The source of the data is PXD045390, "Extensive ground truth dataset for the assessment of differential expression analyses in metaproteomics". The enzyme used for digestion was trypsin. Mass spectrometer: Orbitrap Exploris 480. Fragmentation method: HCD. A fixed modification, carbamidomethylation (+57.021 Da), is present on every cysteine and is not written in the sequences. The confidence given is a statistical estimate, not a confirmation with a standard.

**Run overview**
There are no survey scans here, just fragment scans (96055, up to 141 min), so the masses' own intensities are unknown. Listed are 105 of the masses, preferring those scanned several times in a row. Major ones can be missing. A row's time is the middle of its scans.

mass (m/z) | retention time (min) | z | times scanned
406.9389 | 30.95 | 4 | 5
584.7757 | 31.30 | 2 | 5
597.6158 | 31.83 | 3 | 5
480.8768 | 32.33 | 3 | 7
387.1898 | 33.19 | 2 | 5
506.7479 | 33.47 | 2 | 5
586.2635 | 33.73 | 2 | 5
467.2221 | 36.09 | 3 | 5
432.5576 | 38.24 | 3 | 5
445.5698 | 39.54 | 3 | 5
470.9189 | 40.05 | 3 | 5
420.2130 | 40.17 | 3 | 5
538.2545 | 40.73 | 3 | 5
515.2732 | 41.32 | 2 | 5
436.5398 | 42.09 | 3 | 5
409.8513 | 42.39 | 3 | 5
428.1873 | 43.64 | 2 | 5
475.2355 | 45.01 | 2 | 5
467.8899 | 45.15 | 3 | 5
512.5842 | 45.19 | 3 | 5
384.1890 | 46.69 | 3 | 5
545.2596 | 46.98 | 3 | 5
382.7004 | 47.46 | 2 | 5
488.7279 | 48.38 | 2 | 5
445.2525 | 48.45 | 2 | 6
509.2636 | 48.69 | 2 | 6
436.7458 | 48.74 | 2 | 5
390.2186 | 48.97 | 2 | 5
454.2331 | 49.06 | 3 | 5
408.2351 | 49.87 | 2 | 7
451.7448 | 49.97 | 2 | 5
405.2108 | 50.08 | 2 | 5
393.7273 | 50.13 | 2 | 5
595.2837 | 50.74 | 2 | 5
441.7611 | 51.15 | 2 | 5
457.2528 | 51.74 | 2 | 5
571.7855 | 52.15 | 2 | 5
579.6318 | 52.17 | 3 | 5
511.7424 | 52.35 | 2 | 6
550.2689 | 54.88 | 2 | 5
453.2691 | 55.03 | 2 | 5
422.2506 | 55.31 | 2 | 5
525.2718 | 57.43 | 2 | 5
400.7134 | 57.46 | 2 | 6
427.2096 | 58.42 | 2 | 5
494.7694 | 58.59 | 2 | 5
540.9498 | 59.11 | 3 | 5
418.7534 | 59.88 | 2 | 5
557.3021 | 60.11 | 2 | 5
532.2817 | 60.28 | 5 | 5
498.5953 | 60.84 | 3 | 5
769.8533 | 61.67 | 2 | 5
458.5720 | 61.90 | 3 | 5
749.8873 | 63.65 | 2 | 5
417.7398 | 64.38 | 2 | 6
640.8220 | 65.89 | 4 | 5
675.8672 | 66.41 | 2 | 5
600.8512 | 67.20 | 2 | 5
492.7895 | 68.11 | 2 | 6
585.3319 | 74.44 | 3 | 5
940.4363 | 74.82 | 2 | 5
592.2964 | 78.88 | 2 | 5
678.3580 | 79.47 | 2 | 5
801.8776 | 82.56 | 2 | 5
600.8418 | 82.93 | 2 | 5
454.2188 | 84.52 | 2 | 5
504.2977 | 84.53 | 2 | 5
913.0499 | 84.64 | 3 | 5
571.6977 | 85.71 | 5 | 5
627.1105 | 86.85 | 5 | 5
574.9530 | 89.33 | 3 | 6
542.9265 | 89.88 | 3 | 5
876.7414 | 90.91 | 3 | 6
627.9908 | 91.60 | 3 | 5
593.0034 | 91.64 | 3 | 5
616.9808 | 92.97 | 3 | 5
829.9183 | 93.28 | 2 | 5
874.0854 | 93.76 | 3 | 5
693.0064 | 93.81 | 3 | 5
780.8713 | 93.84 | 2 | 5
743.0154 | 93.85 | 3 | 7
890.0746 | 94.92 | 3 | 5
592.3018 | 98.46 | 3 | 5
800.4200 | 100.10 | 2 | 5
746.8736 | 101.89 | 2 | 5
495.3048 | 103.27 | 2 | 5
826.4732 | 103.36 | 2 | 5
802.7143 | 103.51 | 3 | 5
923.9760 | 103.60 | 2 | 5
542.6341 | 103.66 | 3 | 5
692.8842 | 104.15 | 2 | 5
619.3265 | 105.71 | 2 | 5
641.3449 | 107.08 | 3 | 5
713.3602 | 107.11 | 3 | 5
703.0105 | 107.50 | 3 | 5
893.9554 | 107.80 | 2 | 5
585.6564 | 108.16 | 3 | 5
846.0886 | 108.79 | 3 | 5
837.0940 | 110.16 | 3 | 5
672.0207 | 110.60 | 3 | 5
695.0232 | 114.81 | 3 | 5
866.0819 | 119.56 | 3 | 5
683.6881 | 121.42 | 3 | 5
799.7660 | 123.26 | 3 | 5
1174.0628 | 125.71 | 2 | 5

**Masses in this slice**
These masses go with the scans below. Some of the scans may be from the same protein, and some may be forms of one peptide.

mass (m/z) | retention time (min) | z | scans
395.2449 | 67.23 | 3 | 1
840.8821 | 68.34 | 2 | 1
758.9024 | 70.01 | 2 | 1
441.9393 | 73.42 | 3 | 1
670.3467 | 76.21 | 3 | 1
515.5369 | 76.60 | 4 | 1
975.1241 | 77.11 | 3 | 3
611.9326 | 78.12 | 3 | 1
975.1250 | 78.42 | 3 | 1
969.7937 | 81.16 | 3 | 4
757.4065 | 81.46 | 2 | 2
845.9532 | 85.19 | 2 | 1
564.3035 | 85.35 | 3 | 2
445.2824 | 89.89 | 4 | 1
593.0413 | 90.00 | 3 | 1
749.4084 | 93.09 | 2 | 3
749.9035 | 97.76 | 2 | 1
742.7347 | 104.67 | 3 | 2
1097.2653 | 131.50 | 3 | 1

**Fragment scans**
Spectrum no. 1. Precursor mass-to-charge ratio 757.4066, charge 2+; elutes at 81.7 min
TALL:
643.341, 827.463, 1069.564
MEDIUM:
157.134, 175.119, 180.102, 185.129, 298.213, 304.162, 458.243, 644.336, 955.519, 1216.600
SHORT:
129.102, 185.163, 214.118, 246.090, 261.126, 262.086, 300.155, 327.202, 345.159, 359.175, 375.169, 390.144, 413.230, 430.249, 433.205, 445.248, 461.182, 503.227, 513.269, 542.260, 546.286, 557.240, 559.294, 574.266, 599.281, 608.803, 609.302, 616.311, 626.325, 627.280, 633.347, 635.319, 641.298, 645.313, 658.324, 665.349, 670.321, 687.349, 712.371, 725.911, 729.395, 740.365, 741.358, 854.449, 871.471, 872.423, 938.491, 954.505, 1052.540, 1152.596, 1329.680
Ranking:
1. AIIM(+15.99)NQALPIEER - confident
Protein: Small ribosomal subunit protein uS14 (rpsN, Q1MIC8, Rhizobium johnstonii)
Peak labels: a2 = 157.134; y1 = 175.119; b2 = 185.129; int. IM(+15.99) = 261.126; int. M(+15.99)N = 262.086; b3 = 298.213; y2 = 304.162; int. IM(+15.99)N = 375.169; int. M(+15.99)NQ = 390.144; y3 = 433.205; b4 = 445.248; int. M(+15.99)NQA = 461.182; int. IM(+15.99)NQ = 503.227; b5-NH3 = 542.260; y4 = 546.286; b5 = 559.294; y10++ = 608.803; y10++ isotope = 609.302; y11-CH4SO++ = 633.347; y5 = 643.341; y11++ = 665.349; b6-NH3 = 670.321; b6 = 687.349; b7-NH3 = 741.358; y7 = 827.463; b8-NH3 = 854.449; b8 = 871.471; y8-NH3 = 938.491; y8 = 955.519; y9-NH3 = 1052.540; y9 = 1069.564; y10-CH4SO = 1152.596; y10 = 1216.600; y11 = 1329.680

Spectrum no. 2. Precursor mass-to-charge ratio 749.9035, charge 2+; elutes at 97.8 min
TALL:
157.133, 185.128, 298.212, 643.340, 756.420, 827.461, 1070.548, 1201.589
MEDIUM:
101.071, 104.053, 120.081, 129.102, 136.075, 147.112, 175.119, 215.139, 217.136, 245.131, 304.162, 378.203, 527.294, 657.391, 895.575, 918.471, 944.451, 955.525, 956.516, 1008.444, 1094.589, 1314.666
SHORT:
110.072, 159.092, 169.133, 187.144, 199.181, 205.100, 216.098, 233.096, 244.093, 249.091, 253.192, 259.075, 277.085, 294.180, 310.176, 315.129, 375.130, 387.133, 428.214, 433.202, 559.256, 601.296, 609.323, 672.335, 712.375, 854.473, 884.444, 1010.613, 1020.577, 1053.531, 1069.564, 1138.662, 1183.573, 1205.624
Compared with scan 1, this peptide measures about 15.01 Da lighter. Recurring here: that scan's b2, b3, y1, y2, y3, y5, y7 and y8. Shifted by that mass, divided by the ion's charge: that scan's b6 to 672.335, y10 to 1201.589, y10++ to 601.296, y11 to 1314.666.
Ranking:
1. AIIMN(+0.98)QALPIEER - confident
Protein: Small ribosomal subunit protein uS14 (rpsN, Q1MIC8, Rhizobium johnstonii)
Peak labels: Imm-Q = 101.071; Imm-M = 104.053; a2 = 157.133; y1 = 175.119; b2 = 185.128; int. N(+0.98)Q-CO = 216.098; int. IM-CO = 217.136; int. N(+0.98)Q = 244.093; int. IM = 245.131; b3 = 298.212; y2 = 304.162; int. N(+0.98)QA = 315.129; int. MN(+0.98)Q = 375.130; int. N(+0.98)QAL = 428.214; y3 = 433.202; y10++ = 601.296; y5 = 643.340; b6 = 672.335; y6 = 756.420; y7 = 827.461; y8 = 955.525; y9 = 1070.548; y10-H2O = 1183.573; y10 = 1201.589; y11 = 1314.666

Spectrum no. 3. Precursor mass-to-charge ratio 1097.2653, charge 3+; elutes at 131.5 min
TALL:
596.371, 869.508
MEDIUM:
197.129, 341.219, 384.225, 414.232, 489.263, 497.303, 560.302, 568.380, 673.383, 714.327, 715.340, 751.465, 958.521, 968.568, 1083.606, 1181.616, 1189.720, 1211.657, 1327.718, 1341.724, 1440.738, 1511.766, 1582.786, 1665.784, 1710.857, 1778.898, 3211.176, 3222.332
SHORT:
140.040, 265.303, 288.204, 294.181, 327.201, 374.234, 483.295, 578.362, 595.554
Ranking: none found
Several fragments fit a peptide of similar m/z: IVAGVGVPQLAAIMSAVQAANDQDVPVIADGGIK (3+), giving b4 = 341.219; y5 = 489.263; y6 = 560.302; y7 = 673.383; y9 = 869.508; y11 = 1083.606; y12 = 1211.657; y14 = 1440.738; y15 = 1511.766; y17 = 1710.857

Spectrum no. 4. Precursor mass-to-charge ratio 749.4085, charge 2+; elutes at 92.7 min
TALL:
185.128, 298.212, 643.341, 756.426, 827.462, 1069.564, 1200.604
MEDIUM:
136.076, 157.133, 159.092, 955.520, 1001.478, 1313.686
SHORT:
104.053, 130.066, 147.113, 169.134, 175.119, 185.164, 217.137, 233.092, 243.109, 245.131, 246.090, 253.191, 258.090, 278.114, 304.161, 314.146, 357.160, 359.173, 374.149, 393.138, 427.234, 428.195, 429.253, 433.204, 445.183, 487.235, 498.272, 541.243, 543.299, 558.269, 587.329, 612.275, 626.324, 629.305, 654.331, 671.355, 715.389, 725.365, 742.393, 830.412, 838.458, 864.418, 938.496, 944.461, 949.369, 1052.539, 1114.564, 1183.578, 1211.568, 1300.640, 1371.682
Relative to scan 2, the neutral mass is about 0.99 Da lighter. Shared peaks include scan 2's b3, y1, y2, y3, y5, y6, y7 and y8. Moved by the same mass: scan 2's b6 to 671.355, y9 to 1069.564, y10 to 1200.604, y11 to 1313.686.
Ranking:
1. AIIMNQALPIEER - confident
Protein: Small ribosomal subunit protein uS14 (rpsN, Q1MIC8, Rhizobium johnstonii)
Peak labels: Imm-M = 104.053; a2 = 157.133; y1 = 175.119; b2 = 185.128; int. IM-CO = 217.137; int. NQ = 243.109; int. IM = 245.131; int. MN = 246.090; b3 = 298.212; y2 = 304.161; int. NQA = 314.146; int. IMN = 359.173; int. MNQ = 374.149; b4 = 429.253; y3 = 433.204; int. MNQA = 445.183; int. IMNQ = 487.235; b5 = 543.299; y5 = 643.341; b6-NH3 = 654.331; b6 = 671.355; b7-NH3 = 725.365; b7 = 742.393; y6 = 756.426; y7 = 827.462; y8-NH3 = 938.496; y8 = 955.520; y9-NH3 = 1052.539; y9 = 1069.564; y10-NH3 = 1183.578; y10 = 1200.604; y11 = 1313.686
Probable second peptide in the scan: YNDEPCVAWLGNDGAGHFVK (3+), giving y1 = 147.113; b2 = 278.114; b3 = 393.138; y5 = 587.329; y7 = 715.389; y8 = 830.412; y9 = 944.461; b8 = 949.369; y10 = 1001.478; y11 = 1114.564; y12 = 1300.640; y13 = 1371.682

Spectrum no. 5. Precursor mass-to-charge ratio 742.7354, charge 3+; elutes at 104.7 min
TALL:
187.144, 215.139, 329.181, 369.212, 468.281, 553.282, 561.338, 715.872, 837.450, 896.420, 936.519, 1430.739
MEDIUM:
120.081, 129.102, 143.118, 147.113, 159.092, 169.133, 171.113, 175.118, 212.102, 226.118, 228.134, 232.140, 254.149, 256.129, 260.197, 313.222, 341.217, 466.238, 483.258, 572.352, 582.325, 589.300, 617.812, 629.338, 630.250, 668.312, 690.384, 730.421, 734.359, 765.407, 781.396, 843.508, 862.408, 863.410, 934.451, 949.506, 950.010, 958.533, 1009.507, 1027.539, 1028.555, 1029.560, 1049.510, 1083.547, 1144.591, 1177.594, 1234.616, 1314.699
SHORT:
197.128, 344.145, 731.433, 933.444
Ranking:
1. TINPTGIVPVGPALDLDSPHGR - confident
Protein: GST C-terminal domain-containing protein (RL3505, Q1MDI4, Rhizobium johnstonii)
Peak labels: y1 = 175.118; a2 = 187.144; b2-H2O = 197.128; int. NP = 212.102; b2 = 215.139; int. GPA = 226.118; y2 = 232.140; int. PVG = 254.149; int. PTG = 256.129; b3 = 329.181; int. DLD = 344.145; int. PTGI = 369.212; int. PTGIV = 468.281; y5 = 553.282; y11++ = 589.300; y12++ = 617.812; y6 = 668.312; y14++ = 715.872; y15++ = 765.407; y7 = 781.396; y8 = 896.420; y19++ = 949.506; y19++ isotope = 950.010; y9 = 1009.507; y11 = 1177.594; y12 = 1234.616; y14 = 1430.739
Probable second peptide in the scan: AVGLDADLSAGGLGLR (2+), giving b2 = 171.113; b3 = 228.134; b4 = 341.217; y6 = 572.352; y8 = 730.421; y9 = 843.508; y10 = 958.533; y12 = 1144.591; y14 = 1314.699

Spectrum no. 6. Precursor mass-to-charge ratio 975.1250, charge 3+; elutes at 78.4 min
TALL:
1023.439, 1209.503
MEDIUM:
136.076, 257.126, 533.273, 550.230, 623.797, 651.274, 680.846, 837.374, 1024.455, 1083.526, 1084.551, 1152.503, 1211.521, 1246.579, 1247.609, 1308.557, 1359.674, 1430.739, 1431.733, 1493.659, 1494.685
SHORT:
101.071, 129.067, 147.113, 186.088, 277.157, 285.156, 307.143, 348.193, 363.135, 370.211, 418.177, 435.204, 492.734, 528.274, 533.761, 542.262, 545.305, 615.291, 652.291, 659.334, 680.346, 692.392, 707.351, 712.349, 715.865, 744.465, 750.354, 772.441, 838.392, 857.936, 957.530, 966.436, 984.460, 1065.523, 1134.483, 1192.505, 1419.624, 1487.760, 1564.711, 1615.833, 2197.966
Ranking:
1. M(+15.99)SGAVIHGNTVYLAGQVGEGESVTDQCK - confident
Protein: Ribonuclease-L-PSP family protein (RL3339, Q1ME01, Rhizobium johnstonii)
Peak labels: Imm-Q = 101.071; int. GA = 129.067; Imm-Y = 136.076; y1 = 147.113; int. GQ = 186.088; int. AGQ = 257.126; int. YL = 277.157; int. GQV = 285.156; y2 = 307.143; int. YLA = 348.193; b4 = 363.135; int. LAGQ = 370.211; y3-NH3 = 418.177; y3 = 435.204; b10++ = 492.734; b11-NH3++ = 533.761; b11++ = 542.262; y4 = 550.230; b12-NH3++ = 615.291; b12++ = 623.797; y5 = 651.274; b13++ = 680.346; b13++ isotope = 680.846; b14-NH3++ = 707.351; b7 = 712.349; b14++ = 715.865; y6 = 750.354; y7 = 837.374; b17++ = 857.936; y8 = 966.436; b10 = 984.460; y9 = 1023.439; b11-H2O = 1065.523; b11 = 1083.526; y10-H2O = 1134.483; y10 = 1152.503; y11 = 1209.503; b12 = 1246.579; y12 = 1308.557; b13 = 1359.674; y13-NH3 = 1419.624; b15 = 1487.760; y14 = 1493.659; y15 = 1564.711

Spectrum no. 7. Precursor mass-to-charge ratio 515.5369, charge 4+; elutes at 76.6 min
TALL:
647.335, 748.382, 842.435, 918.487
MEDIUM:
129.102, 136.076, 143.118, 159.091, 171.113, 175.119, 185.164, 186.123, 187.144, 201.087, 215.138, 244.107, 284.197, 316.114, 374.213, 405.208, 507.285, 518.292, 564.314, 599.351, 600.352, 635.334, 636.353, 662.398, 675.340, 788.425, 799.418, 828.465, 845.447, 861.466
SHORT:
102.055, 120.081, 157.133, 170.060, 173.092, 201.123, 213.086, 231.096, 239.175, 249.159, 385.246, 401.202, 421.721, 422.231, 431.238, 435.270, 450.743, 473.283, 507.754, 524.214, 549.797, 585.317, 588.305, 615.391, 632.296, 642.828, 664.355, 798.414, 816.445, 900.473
Ranking:
1. VGAHLLALDAAGKPLGEAEAR - probable
Protein: TetR family transcriptional regulator (RL3679, Q1MD11, Rhizobium johnstonii)
Peak labels: Imm-E = 102.055; a2 = 129.102; y1 = 175.119; y8++ = 421.721; y11++ = 549.797; y12++ = 585.317; b13-H2O++ = 600.352; y6 = 632.296; y13++ = 642.828; b7 = 662.398; y8 = 842.435
Probable second peptide in the scan: LGLTELTER (2+), giving b2 = 171.113; b3 = 284.197; b4 = 385.246; y3 = 405.208; y4 = 518.292; y5 = 647.335; y6 = 748.382; y7 = 861.466; y8 = 918.487

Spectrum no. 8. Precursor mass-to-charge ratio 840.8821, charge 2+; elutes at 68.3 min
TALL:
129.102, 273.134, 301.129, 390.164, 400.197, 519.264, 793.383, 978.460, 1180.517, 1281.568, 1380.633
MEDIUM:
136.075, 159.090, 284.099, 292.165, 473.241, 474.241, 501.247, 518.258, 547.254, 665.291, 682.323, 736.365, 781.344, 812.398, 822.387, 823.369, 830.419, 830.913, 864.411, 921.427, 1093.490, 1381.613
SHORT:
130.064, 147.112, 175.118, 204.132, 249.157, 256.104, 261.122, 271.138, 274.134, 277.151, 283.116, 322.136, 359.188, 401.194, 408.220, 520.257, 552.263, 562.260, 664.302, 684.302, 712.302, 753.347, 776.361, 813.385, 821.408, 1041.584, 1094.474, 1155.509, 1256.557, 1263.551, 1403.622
Ranking:
1. NWVTSDGGAGPSGSGGFK - confident
Protein: GST C-terminal domain-containing protein (RL3505, Q1MDI4, Rhizobium johnstonii)
Peak labels: y1-H2O = 129.102; y1 = 147.112; Imm-W = 159.090; a2 = 273.134; y2-NH3 = 277.151; b2-H2O = 283.116; b2-NH3 = 284.099; b2 = 301.129; b3 = 400.197; y4 = 408.220; b4 = 501.247; y13++ = 547.254; y8 = 736.365; y9-NH3 = 776.361; y9 = 793.383; y10 = 864.411; y11 = 921.427; y12 = 978.460; y13 = 1093.490; y14 = 1180.517; y15-H2O = 1263.551; y15 = 1281.568; y16 = 1380.633

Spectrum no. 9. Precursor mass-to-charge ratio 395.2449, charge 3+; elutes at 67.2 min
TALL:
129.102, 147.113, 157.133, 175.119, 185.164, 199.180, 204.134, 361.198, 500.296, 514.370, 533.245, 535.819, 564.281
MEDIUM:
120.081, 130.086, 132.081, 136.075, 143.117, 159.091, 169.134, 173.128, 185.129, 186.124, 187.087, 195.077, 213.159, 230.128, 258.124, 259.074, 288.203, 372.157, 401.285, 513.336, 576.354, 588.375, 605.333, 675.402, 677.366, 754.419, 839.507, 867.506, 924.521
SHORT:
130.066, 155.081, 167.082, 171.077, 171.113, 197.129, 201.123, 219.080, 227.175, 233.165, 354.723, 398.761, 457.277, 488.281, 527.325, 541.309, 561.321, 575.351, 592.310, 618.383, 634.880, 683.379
Ranking:
1. IALRELGNLGK - confident
Protein: Small ribosomal subunit protein uS14 (rpsN, Q1MIC8, Rhizobium johnstonii)
Peak labels: y1-H2O = 129.102; y1-NH3 = 130.086; y1 = 147.113; a2 = 157.133; b2 = 185.129; y2-H2O = 186.124; y2 = 204.134; y5 = 488.281; y9++ = 500.296; y10++ = 535.819; a8 = 839.507; b8 = 867.506

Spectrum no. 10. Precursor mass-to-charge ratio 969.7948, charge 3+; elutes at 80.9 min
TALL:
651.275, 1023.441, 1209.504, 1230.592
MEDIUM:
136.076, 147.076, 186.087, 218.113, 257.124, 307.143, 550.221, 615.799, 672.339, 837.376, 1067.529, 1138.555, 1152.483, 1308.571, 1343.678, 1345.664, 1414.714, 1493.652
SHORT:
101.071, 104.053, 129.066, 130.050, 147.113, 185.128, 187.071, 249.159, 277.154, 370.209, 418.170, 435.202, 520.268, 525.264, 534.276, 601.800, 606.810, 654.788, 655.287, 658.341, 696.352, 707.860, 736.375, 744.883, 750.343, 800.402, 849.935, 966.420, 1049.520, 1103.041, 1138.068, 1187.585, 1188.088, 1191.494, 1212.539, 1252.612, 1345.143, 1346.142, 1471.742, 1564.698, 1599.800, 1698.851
Against scan 6, this peptide measures about 15.99 Da lighter. The peaks in common include scan 6's y7, y8, y9, y10, y11, y12, y14 and y15. Shifted by that mass, divided by the ion's charge: that scan's b7 to 696.352, b11 to 1067.529, b12 to 1230.592, b12++ to 615.799, b13 to 1343.678.
Ranking:
1. MSGAVIHGNTVYLAGQVGEGESVTDQCK - confident
Protein: Ribonuclease-L-PSP family protein (RL3339, Q1ME01, Rhizobium johnstonii)
Peak labels: Imm-Q = 101.071; Imm-M = 104.053; int. GA = 129.066; Imm-Y = 136.076; y1 = 147.113; int. LA = 185.128; int. GQ = 186.087; int. GE = 187.071; int. YL-CO = 249.159; int. AGQ = 257.124; int. YL = 277.154; y2 = 307.143; int. LAGQ = 370.209; y3-NH3 = 418.170; y3 = 435.202; b11-H2O++ = 525.264; b12++ = 615.799; y5 = 651.275; y12++ = 654.788; y12++ isotope = 655.287; b13++ = 672.339; b7 = 696.352; b14++ = 707.860; b15++ = 736.375; y6 = 750.343; b16++ = 800.402; y7 = 837.376; b17++ = 849.935; y8 = 966.420; y9 = 1023.441; b11-H2O = 1049.520; b11 = 1067.529; y10 = 1152.483; y11-H2O = 1191.494; y11 = 1209.504; b12 = 1230.592; y12 = 1308.571; b13 = 1343.678; y26++ = 1345.143; b14 = 1414.714; b15 = 1471.742; y14 = 1493.652; y15 = 1564.698; b16 = 1599.800; b17 = 1698.851

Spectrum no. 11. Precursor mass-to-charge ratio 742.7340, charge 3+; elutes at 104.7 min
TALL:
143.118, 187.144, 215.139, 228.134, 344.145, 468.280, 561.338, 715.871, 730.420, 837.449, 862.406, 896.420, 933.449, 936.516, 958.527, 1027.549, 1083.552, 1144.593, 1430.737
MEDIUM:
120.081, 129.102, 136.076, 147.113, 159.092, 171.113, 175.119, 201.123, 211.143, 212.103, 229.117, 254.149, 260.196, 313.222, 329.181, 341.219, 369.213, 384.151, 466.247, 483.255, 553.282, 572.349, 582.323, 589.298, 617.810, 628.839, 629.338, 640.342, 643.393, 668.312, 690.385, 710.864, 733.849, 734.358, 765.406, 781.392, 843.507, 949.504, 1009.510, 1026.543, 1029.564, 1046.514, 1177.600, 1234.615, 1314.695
The same precursor as scan 5 and at about the same time. Shared peaks include that scan's y11, y11++, y12, y12++, y14, y14++, y15++ and y19++.
Ranking:
1. TINPTGIVPVGPALDLDSPHGR - confident
Protein: GST C-terminal domain-containing protein (RL3505, Q1MDI4, Rhizobium johnstonii)
Peak labels: y1 = 175.119; a2 = 187.144; b2 = 215.139; int. PVG = 254.149; b3 = 329.181; int. DLD = 344.145; int. PTGI = 369.213; y4 = 466.247; int. PTGIV = 468.280; y5 = 553.282; y11++ = 589.298; y12++ = 617.810; y6 = 668.312; y14++ = 715.871; y15++ = 765.406; y7 = 781.392; y8 = 896.420; y19++ = 949.504; y9 = 1009.510; b21++ = 1026.543; y11 = 1177.600; y12 = 1234.615; y14 = 1430.737
Probable second peptide in the scan: AVGLDADLSAGGLGLR (2+), giving b2 = 171.113; b3 = 228.134; b4 = 341.219; y6 = 572.349; y8 = 730.420; y9 = 843.507; y10 = 958.527; y11 = 1029.564; y12 = 1144.593; y14 = 1314.695

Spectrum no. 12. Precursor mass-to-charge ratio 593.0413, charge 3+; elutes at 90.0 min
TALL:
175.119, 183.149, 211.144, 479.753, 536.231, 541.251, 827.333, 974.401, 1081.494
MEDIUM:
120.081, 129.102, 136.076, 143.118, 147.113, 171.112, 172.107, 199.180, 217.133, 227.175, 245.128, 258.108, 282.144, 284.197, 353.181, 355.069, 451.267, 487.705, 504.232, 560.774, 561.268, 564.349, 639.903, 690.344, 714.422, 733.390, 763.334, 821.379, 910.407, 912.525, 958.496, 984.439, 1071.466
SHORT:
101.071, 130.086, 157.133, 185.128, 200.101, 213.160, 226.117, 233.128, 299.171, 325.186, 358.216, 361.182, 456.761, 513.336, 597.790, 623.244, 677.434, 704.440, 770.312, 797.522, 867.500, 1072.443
Compared with scan 9, the neutral mass is about 593.39 Da heavier. The peaks in common include scan 9's b2, b8 and y1. Moved by the same mass: scan 9's y2 to 797.522 (y8 here).
Ranking:
1. IALRELGNLGKVPGIVK - probable
Protein: Small ribosomal subunit protein uS14 (rpsN, Q1MIC8, Rhizobium johnstonii)
Peak labels: y1-H2O = 129.102; y1-NH3 = 130.086; y1 = 147.113; a2 = 157.133; b2 = 185.128; y5 = 513.336; y8 = 797.522; b8 = 867.500
Probable second peptide in the scan: QAVAVLLPYMEEEKR (3+), giving y1 = 175.119; b2 = 200.101; b3 = 299.171; y5 = 690.344; y6 = 821.379; y7 = 984.439; y8 = 1081.494

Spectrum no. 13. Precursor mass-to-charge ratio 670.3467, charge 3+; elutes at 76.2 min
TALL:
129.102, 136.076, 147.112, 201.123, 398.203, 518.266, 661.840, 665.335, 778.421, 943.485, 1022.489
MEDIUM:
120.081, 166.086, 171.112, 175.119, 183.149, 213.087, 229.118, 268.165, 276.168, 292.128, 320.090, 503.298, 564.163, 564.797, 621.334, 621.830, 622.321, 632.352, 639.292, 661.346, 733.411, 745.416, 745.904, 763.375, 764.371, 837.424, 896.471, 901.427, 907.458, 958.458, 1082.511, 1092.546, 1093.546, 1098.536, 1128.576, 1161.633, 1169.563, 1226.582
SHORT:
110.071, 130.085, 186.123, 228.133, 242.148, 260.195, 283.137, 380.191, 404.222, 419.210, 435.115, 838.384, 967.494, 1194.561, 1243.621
Ranking:
1. DLYQTAGVAETVNLHHIK - probable
Protein: GST C-terminal domain-containing protein (RL3505, Q1MDI4, Rhizobium johnstonii)
Peak labels: Imm-H = 110.071; y1-H2O = 129.102; y1-NH3 = 130.085; Imm-Y = 136.076; y1 = 147.112; a2 = 201.123; b2 = 229.118; y2 = 260.195; y10 = 1161.633
Probable second peptide in the scan: DGM(+15.99)DELFNQTR (2+), giving y1 = 175.119; y2 = 276.168; b3 = 320.090; y3 = 404.222; b4 = 435.115; y4 = 518.266; b5 = 564.163; y5 = 665.335; y6 = 778.421; y7 = 907.458; y8 = 1022.489

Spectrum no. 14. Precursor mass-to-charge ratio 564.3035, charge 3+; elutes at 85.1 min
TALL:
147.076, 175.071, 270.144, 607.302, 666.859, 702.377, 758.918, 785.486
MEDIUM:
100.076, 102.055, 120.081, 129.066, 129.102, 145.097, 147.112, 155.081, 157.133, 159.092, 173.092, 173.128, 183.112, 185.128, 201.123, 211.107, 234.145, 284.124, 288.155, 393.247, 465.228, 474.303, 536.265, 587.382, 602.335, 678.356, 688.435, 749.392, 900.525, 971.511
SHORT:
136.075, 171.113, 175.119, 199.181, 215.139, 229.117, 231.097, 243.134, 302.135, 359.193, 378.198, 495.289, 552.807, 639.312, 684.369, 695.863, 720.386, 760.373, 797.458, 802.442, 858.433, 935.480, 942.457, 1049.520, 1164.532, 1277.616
Ranking:
1. SSLAEVDRLLAASGSSK - confident
Protein: Ribonuclease-L-PSP family protein (RL3339, Q1ME01, Rhizobium johnstonii)
Peak labels: Imm-E = 102.055; y1-H2O = 129.102; a2 = 147.076; y1 = 147.112; int. LA-CO = 157.133; int. SL-CO = 173.128; b2 = 175.071; int. SL-H2O = 183.112; int. LA = 185.128; int. SL = 201.123; y2 = 234.145; b3-H2O = 270.144; b3 = 288.155; b4 = 359.193; y4 = 378.198; y5 = 465.228; y10++ = 495.289; y6 = 536.265; y11++ = 552.807; y12++ = 602.335; y7 = 607.302; y13++ = 666.859; y14++ = 702.377; y8 = 720.386; y15++ = 758.918; y16++ = 802.442; b8 = 858.433; b9 = 971.511
Probable second peptide in the scan: EVDPTLSVLR (2+), giving y1 = 175.119; b2 = 229.117; y4 = 474.303; y5 = 587.382; y6 = 688.435; y7 = 785.486

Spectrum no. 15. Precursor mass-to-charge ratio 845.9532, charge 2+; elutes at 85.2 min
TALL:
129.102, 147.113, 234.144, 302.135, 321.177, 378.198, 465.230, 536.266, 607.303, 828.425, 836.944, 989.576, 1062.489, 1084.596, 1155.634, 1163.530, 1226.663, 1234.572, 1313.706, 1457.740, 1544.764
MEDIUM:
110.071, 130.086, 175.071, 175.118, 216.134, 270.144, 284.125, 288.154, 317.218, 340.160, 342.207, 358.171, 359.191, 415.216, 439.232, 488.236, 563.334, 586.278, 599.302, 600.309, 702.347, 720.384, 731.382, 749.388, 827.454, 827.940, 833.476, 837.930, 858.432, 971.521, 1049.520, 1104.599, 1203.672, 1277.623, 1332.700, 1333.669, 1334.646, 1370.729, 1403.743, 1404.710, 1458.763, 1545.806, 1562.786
Same neutral mass as scan 14, in a different charge state and at about the same time. Recurring here: scan 14's b9, y1, y2, y4, y5, y6, y7 and y8.
Ranking:
1. SSLAEVDRLLAASGSSK - confident
Protein: Ribonuclease-L-PSP family protein (RL3339, Q1ME01, Rhizobium johnstonii)
Peak labels: y1-H2O = 129.102; y1-NH3 = 130.086; y1 = 147.113; b2 = 175.071; y2-H2O = 216.134; y2 = 234.144; b3-H2O = 270.144; b3 = 288.154; y3 = 321.177; b4 = 359.191; y4 = 378.198; y5 = 465.230; b5 = 488.236; y6 = 536.266; y7 = 607.303; y8 = 720.384; y9 = 833.476; parent-H2O++ = 836.944; b8 = 858.432; b9 = 971.521; y10 = 989.576; b10 = 1084.596; y11 = 1104.599; b11 = 1155.634; y12 = 1203.672; b12 = 1226.663; b13 = 1313.706; y13 = 1332.700; b14 = 1370.729; y14 = 1403.743; b15 = 1457.740; b16 = 1544.764
Probable second peptide in the scan: ATEILDNWADYRPK (2+), giving b3 = 302.135; b4 = 415.216; y6 = 749.388; y8 = 1049.520; y10 = 1277.623

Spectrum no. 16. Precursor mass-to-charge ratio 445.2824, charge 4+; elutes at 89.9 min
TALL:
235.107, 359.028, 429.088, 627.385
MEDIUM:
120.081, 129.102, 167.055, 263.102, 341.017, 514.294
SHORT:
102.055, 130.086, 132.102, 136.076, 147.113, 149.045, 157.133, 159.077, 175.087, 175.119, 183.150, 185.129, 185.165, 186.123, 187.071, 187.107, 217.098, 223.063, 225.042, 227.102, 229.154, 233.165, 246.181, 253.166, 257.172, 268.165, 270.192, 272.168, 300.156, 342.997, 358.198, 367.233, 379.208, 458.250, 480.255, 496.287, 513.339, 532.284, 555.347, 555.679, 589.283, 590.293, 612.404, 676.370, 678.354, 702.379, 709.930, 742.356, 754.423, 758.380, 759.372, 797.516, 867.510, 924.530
Ranking:
1. IALRELGNLGKVPGIVK at M+1 - probable
Protein: Small ribosomal subunit protein uS14 (rpsN, Q1MIC8, Rhizobium johnstonii)
Peak labels: Imm-E = 102.055; y1-H2O = 129.102; y1-NH3 = 130.086; y1 = 147.113; a2 = 157.133; b2 = 185.129; y2-NH3 = 229.154; y2 = 246.181; y5++ = 257.172; y5 = 513.339; y16+++ = 555.347; y16+++ isotope = 555.679; y6 = 612.404; b14++ = 709.930; y8 = 797.516; b8 = 867.510

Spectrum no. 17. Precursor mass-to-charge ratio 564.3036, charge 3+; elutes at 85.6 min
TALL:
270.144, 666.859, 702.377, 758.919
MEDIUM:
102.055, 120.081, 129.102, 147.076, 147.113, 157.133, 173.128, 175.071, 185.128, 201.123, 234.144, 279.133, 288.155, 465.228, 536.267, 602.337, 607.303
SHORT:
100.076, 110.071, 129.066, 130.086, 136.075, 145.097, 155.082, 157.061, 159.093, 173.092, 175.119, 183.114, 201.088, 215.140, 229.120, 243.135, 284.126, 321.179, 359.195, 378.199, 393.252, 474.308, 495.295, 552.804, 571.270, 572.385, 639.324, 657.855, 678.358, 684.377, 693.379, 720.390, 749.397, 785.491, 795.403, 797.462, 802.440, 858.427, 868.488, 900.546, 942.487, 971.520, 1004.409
The same precursor as scan 14 and at about the same time. Shared peaks include scan 14's y8, y10++, y11++, y12++, y13++, y14++, y15++ and y16++.
Ranking:
1. SSLAEVDRLLAASGSSK - confident
Protein: Ribonuclease-L-PSP family protein (RL3339, Q1ME01, Rhizobium johnstonii)
Peak labels: Imm-E = 102.055; y1-H2O = 129.102; y1-NH3 = 130.086; a2 = 147.076; y1 = 147.113; b2-H2O = 157.061; int. LA-CO = 157.133; int. AE-CO = 173.092; int. SL-CO = 173.128; b2 = 175.071; int. SL-H2O = 183.114; int. LA = 185.128; int. AE = 201.088; int. SL = 201.123; int. EV = 229.120; y2 = 234.144; b3-H2O = 270.144; b3 = 288.155; y3 = 321.179; b4 = 359.195; y4 = 378.199; y5 = 465.228; y10++ = 495.295; y6 = 536.267; y11++ = 552.804; y12++ = 602.337; y7 = 607.303; y13-H2O++ = 657.855; y13++ = 666.859; y14-H2O++ = 693.379; y14++ = 702.377; y8 = 720.390; y15++ = 758.919; y16++ = 802.440; b8 = 858.427; b9 = 971.520

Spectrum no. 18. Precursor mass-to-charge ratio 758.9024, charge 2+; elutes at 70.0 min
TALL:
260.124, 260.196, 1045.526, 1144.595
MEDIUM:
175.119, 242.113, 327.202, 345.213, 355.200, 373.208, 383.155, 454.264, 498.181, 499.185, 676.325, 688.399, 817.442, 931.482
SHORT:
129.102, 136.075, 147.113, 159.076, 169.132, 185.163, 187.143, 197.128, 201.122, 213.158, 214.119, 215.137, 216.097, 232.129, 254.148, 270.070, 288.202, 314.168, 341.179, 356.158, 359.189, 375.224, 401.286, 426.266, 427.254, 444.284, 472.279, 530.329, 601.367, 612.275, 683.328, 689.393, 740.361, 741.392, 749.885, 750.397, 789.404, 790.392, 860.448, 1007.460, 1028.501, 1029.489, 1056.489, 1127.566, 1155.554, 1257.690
Ranking:
1. TGTIVNNESAEIIR - confident
Protein: GST C-terminal domain-containing protein (RL3505, Q1MDI4, Rhizobium johnstonii)
Peak labels: b2 = 159.076; y1 = 175.119; int. IV-CO = 185.163; int. TI-CO = 187.143; int. TI-H2O = 197.128; int. IV = 213.158; int. VN = 214.119; int. TI = 215.137; a3 = 232.129; b3-H2O = 242.113; b3 = 260.124; y2 = 288.202; int. IVN = 327.202; a4 = 345.213; b4-H2O = 355.200; b4 = 373.208; y3 = 401.286; int. AEII = 427.254; a5 = 444.284; b5-H2O = 454.264; b5 = 472.279; y4 = 530.329; y5 = 601.367; y6 = 688.399; y7 = 817.442; y8 = 931.482; y9-NH3 = 1028.501; y9 = 1045.526; y10-NH3 = 1127.566; y10 = 1144.595; y11 = 1257.690

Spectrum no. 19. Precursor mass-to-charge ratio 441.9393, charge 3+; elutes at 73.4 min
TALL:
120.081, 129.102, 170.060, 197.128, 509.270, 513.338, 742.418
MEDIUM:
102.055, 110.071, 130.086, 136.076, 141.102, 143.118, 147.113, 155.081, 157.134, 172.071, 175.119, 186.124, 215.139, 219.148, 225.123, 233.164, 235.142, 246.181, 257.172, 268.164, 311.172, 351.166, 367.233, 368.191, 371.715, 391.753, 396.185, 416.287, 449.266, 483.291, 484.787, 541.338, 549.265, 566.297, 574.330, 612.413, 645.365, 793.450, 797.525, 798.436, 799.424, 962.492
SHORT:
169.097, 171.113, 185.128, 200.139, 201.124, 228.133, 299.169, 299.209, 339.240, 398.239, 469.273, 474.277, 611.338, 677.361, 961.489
Compared with scan 12, the neutral mass is about 453.31 Da lighter. Shared peaks include that scan's y1, y5 and y8.
Ranking:
1. ELGNLGKVPGIVK - confident
Protein: Small ribosomal subunit protein uS14 (rpsN, Q1MIC8, Rhizobium johnstonii)
Peak labels: a1 = 102.055; y1-H2O = 129.102; y1-NH3 = 130.086; y1 = 147.113; a2 = 215.139; b2-H2O = 225.123; y2 = 246.181; y5++ = 257.172; int. PGI = 268.164; int. LGK = 299.209; int. VPGI = 367.233; b4-H2O = 396.185; int. LGNL = 398.239; y4 = 416.287; b5-H2O = 509.270; y5 = 513.338; y11++ = 541.338; b6-H2O = 566.297; y6 = 612.413; b8-H2O = 793.450; y8 = 797.525

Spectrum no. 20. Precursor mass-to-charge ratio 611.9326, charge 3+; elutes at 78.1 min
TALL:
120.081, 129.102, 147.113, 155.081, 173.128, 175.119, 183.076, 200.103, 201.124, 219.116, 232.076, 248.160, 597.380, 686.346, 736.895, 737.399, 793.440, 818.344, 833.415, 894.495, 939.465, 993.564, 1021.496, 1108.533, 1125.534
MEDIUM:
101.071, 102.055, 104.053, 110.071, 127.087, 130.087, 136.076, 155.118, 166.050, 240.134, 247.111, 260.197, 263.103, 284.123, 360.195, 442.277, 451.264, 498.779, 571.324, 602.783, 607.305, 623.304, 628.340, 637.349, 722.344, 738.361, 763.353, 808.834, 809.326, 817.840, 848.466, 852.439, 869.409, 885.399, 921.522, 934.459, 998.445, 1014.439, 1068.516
Ranking: unknown

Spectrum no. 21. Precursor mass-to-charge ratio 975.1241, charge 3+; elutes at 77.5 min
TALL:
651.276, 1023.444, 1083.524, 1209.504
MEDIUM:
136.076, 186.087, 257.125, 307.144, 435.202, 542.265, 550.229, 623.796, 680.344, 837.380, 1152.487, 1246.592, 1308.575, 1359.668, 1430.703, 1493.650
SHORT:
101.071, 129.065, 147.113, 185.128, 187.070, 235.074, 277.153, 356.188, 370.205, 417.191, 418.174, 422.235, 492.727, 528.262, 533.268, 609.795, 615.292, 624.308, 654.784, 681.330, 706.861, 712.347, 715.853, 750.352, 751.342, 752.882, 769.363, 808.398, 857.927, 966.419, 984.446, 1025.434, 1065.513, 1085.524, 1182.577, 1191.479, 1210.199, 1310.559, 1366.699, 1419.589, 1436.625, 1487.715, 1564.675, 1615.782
Same precursor as scan 6. The peaks in common include that scan's y6, y7, y8, y9, y10, y11, y12 and y14.
Ranking:
1. M(+15.99)SGAVIHGNTVYLAGQVGEGESVTDQCK - confident
Protein: Ribonuclease-L-PSP family protein (RL3339, Q1ME01, Rhizobium johnstonii)
Peak labels: Imm-Q = 101.071; int. GA = 129.065; Imm-Y = 136.076; y1 = 147.113; int. LA = 185.128; int. GQ = 186.087; int. GE = 187.070; b2 = 235.074; int. AGQ = 257.125; int. YL = 277.153; y2 = 307.144; int. LAGQ = 370.205; y3-H2O = 417.191; y3-NH3 = 418.174; y3 = 435.202; b10++ = 492.727; b11-H2O++ = 533.268; b11++ = 542.265; y4 = 550.229; b12-NH3++ = 615.292; b12++ = 623.796; y5 = 651.276; y12++ = 654.784; b13++ = 680.344; b14-H2O++ = 706.861; b7 = 712.347; b14++ = 715.853; y6 = 750.352; b8-H2O = 751.342; b8 = 769.363; b16++ = 808.398; y7 = 837.380; b17++ = 857.927; y8 = 966.419; b10 = 984.446; y9 = 1023.444; b11-H2O = 1065.513; b11 = 1083.524; y10 = 1152.487; y11-H2O = 1191.479; y11 = 1209.504; b12 = 1246.592; y12 = 1308.575; b13 = 1359.668; y13-NH3 = 1419.589; b14 = 1430.703; y13 = 1436.625; b15 = 1487.715; y14 = 1493.650; y15 = 1564.675; b16 = 1615.782

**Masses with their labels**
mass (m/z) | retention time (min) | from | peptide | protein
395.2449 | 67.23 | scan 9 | IALRELGNLGK | rpsN
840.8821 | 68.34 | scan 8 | NWVTSDGGAGPSGSGGFK | GST C-terminal domain-containing protein (Q1MDI4)
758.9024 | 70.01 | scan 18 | TGTIVNNESAEIIR | GST C-terminal domain-containing protein (Q1MDI4)
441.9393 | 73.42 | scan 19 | ELGNLGKVPGIVK | rpsN
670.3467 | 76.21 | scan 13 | DLYQTAGVAETVNLHHIK | GST C-terminal domain-containing protein (Q1MDI4)
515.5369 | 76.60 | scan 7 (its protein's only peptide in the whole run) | VGAHLLALDAAGKPLGEAEAR | TetR family transcriptional regulator (Q1MD11) (rests on one peptide)
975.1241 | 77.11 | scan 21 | M(+15.99)SGAVIHGNTVYLAGQVGEGESVTDQCK | Ribonuclease-L-PSP family protein (Q1ME01)
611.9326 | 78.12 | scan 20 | unknown | -
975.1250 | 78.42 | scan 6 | M(+15.99)SGAVIHGNTVYLAGQVGEGESVTDQCK | Ribonuclease-L-PSP family protein (Q1ME01)
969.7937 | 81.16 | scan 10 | MSGAVIHGNTVYLAGQVGEGESVTDQCK | Ribonuclease-L-PSP family protein (Q1ME01)
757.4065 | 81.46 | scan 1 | AIIM(+15.99)NQALPIEER | rpsN
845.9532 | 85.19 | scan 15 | SSLAEVDRLLAASGSSK | Ribonuclease-L-PSP family protein (Q1ME01)
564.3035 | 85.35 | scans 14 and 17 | SSLAEVDRLLAASGSSK | Ribonuclease-L-PSP family protein (Q1ME01)
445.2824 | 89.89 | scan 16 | IALRELGNLGKVPGIVK at M+1 | rpsN
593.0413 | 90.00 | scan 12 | IALRELGNLGKVPGIVK | rpsN
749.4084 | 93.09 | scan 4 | AIIMNQALPIEER | rpsN
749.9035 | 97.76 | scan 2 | AIIMN(+0.98)QALPIEER | rpsN
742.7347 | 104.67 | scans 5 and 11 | TINPTGIVPVGPALDLDSPHGR | GST C-terminal domain-containing protein (Q1MDI4)
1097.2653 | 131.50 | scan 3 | unknown | -

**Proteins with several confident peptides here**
- Scans 1, 2, 4, 9, 12, 16 and 19: 4 peptides of Small ribosomal subunit protein uS14 (rpsN, Q1MIC8, Rhizobium johnstonii). These scans cover residues 29-41 and 82-98 of its 101 residues.
- Scans 5, 8, 11, 13 and 18: 4 peptides of GST C-terminal domain-containing protein (RL3505, Q1MDI4, Rhizobium johnstonii). These scans cover residues 66-83, 174-187, 309-326 and 335-356 of its 362 residues.
- Scans 6, 10, 14, 15, 17 and 21: 2 peptides of Ribonuclease-L-PSP family protein (RL3339, Q1ME01, Rhizobium johnstonii). These scans cover residues 13-57 of its 115 residues.